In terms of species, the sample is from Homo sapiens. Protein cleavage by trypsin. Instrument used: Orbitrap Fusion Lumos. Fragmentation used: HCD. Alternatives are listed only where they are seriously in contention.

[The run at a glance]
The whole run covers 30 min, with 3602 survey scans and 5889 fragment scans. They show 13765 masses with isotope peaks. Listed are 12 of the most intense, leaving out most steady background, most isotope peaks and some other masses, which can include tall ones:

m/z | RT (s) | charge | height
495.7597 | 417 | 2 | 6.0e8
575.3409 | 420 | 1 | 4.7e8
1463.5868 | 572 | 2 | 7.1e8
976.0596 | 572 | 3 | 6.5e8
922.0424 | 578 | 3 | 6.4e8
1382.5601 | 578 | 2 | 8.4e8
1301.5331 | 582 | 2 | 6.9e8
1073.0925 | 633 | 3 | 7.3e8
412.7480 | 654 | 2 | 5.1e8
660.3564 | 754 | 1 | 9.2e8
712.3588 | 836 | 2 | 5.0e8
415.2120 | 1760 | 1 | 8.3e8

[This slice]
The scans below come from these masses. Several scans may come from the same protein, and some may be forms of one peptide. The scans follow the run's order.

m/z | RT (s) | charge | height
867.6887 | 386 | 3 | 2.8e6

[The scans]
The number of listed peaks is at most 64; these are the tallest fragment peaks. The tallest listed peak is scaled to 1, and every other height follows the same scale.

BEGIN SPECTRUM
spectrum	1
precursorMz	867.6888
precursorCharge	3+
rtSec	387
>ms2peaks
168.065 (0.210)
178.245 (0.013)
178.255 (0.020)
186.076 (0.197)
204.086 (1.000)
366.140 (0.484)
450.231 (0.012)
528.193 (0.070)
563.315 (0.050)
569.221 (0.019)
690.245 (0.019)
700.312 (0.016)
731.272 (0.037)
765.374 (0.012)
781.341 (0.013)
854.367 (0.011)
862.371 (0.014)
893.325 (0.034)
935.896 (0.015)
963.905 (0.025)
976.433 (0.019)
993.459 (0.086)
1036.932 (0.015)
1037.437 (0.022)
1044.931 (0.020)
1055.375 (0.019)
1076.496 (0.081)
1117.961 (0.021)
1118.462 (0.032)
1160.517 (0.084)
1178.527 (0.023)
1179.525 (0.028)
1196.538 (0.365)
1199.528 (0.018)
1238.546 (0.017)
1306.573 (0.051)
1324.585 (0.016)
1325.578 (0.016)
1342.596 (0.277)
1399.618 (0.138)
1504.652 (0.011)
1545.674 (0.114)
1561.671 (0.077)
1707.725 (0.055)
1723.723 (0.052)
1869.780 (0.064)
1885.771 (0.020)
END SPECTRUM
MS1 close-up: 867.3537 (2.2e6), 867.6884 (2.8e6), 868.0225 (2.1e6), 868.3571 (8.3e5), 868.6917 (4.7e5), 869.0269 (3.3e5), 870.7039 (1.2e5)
Peak identities:
450.23 → y4
563.32 → y5
765.37 → y7
168.07 → HexNAc-2H2O
186.08 → HexNAc-H2O
204.09 → HexNAc
366.14 → HexHexNAc
528.19 → Hex2HexNAc
700.31 → Y2++
781.34 → Y3++
862.37 → Y4++
993.46 → Y0
1196.54 → Y1
1342.60 → Y1+Fuc
1399.62 → Y2
1545.67 → Y2+Fuc
1561.67 → Y3
1723.72 → Y4
1885.77 → Y5
Top candidate: N[Glycan:HexNAc4Hex4Fuc1]NSDISSTR as its M+1 isotope
Probability: 0.90
Source protein: Immunoglobulin heavy constant mu (IGHM, P01871)

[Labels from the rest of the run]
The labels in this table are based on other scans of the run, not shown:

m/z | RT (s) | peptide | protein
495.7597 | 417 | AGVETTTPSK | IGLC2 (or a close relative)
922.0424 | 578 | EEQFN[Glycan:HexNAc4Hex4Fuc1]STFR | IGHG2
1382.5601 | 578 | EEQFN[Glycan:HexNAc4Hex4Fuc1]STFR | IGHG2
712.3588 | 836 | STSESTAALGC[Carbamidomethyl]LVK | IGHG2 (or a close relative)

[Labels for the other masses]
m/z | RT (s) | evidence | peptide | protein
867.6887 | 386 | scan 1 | N[Glycan:HexNAc4Hex4Fuc1]NSDISSTR as its M+1 isotope | IGHM
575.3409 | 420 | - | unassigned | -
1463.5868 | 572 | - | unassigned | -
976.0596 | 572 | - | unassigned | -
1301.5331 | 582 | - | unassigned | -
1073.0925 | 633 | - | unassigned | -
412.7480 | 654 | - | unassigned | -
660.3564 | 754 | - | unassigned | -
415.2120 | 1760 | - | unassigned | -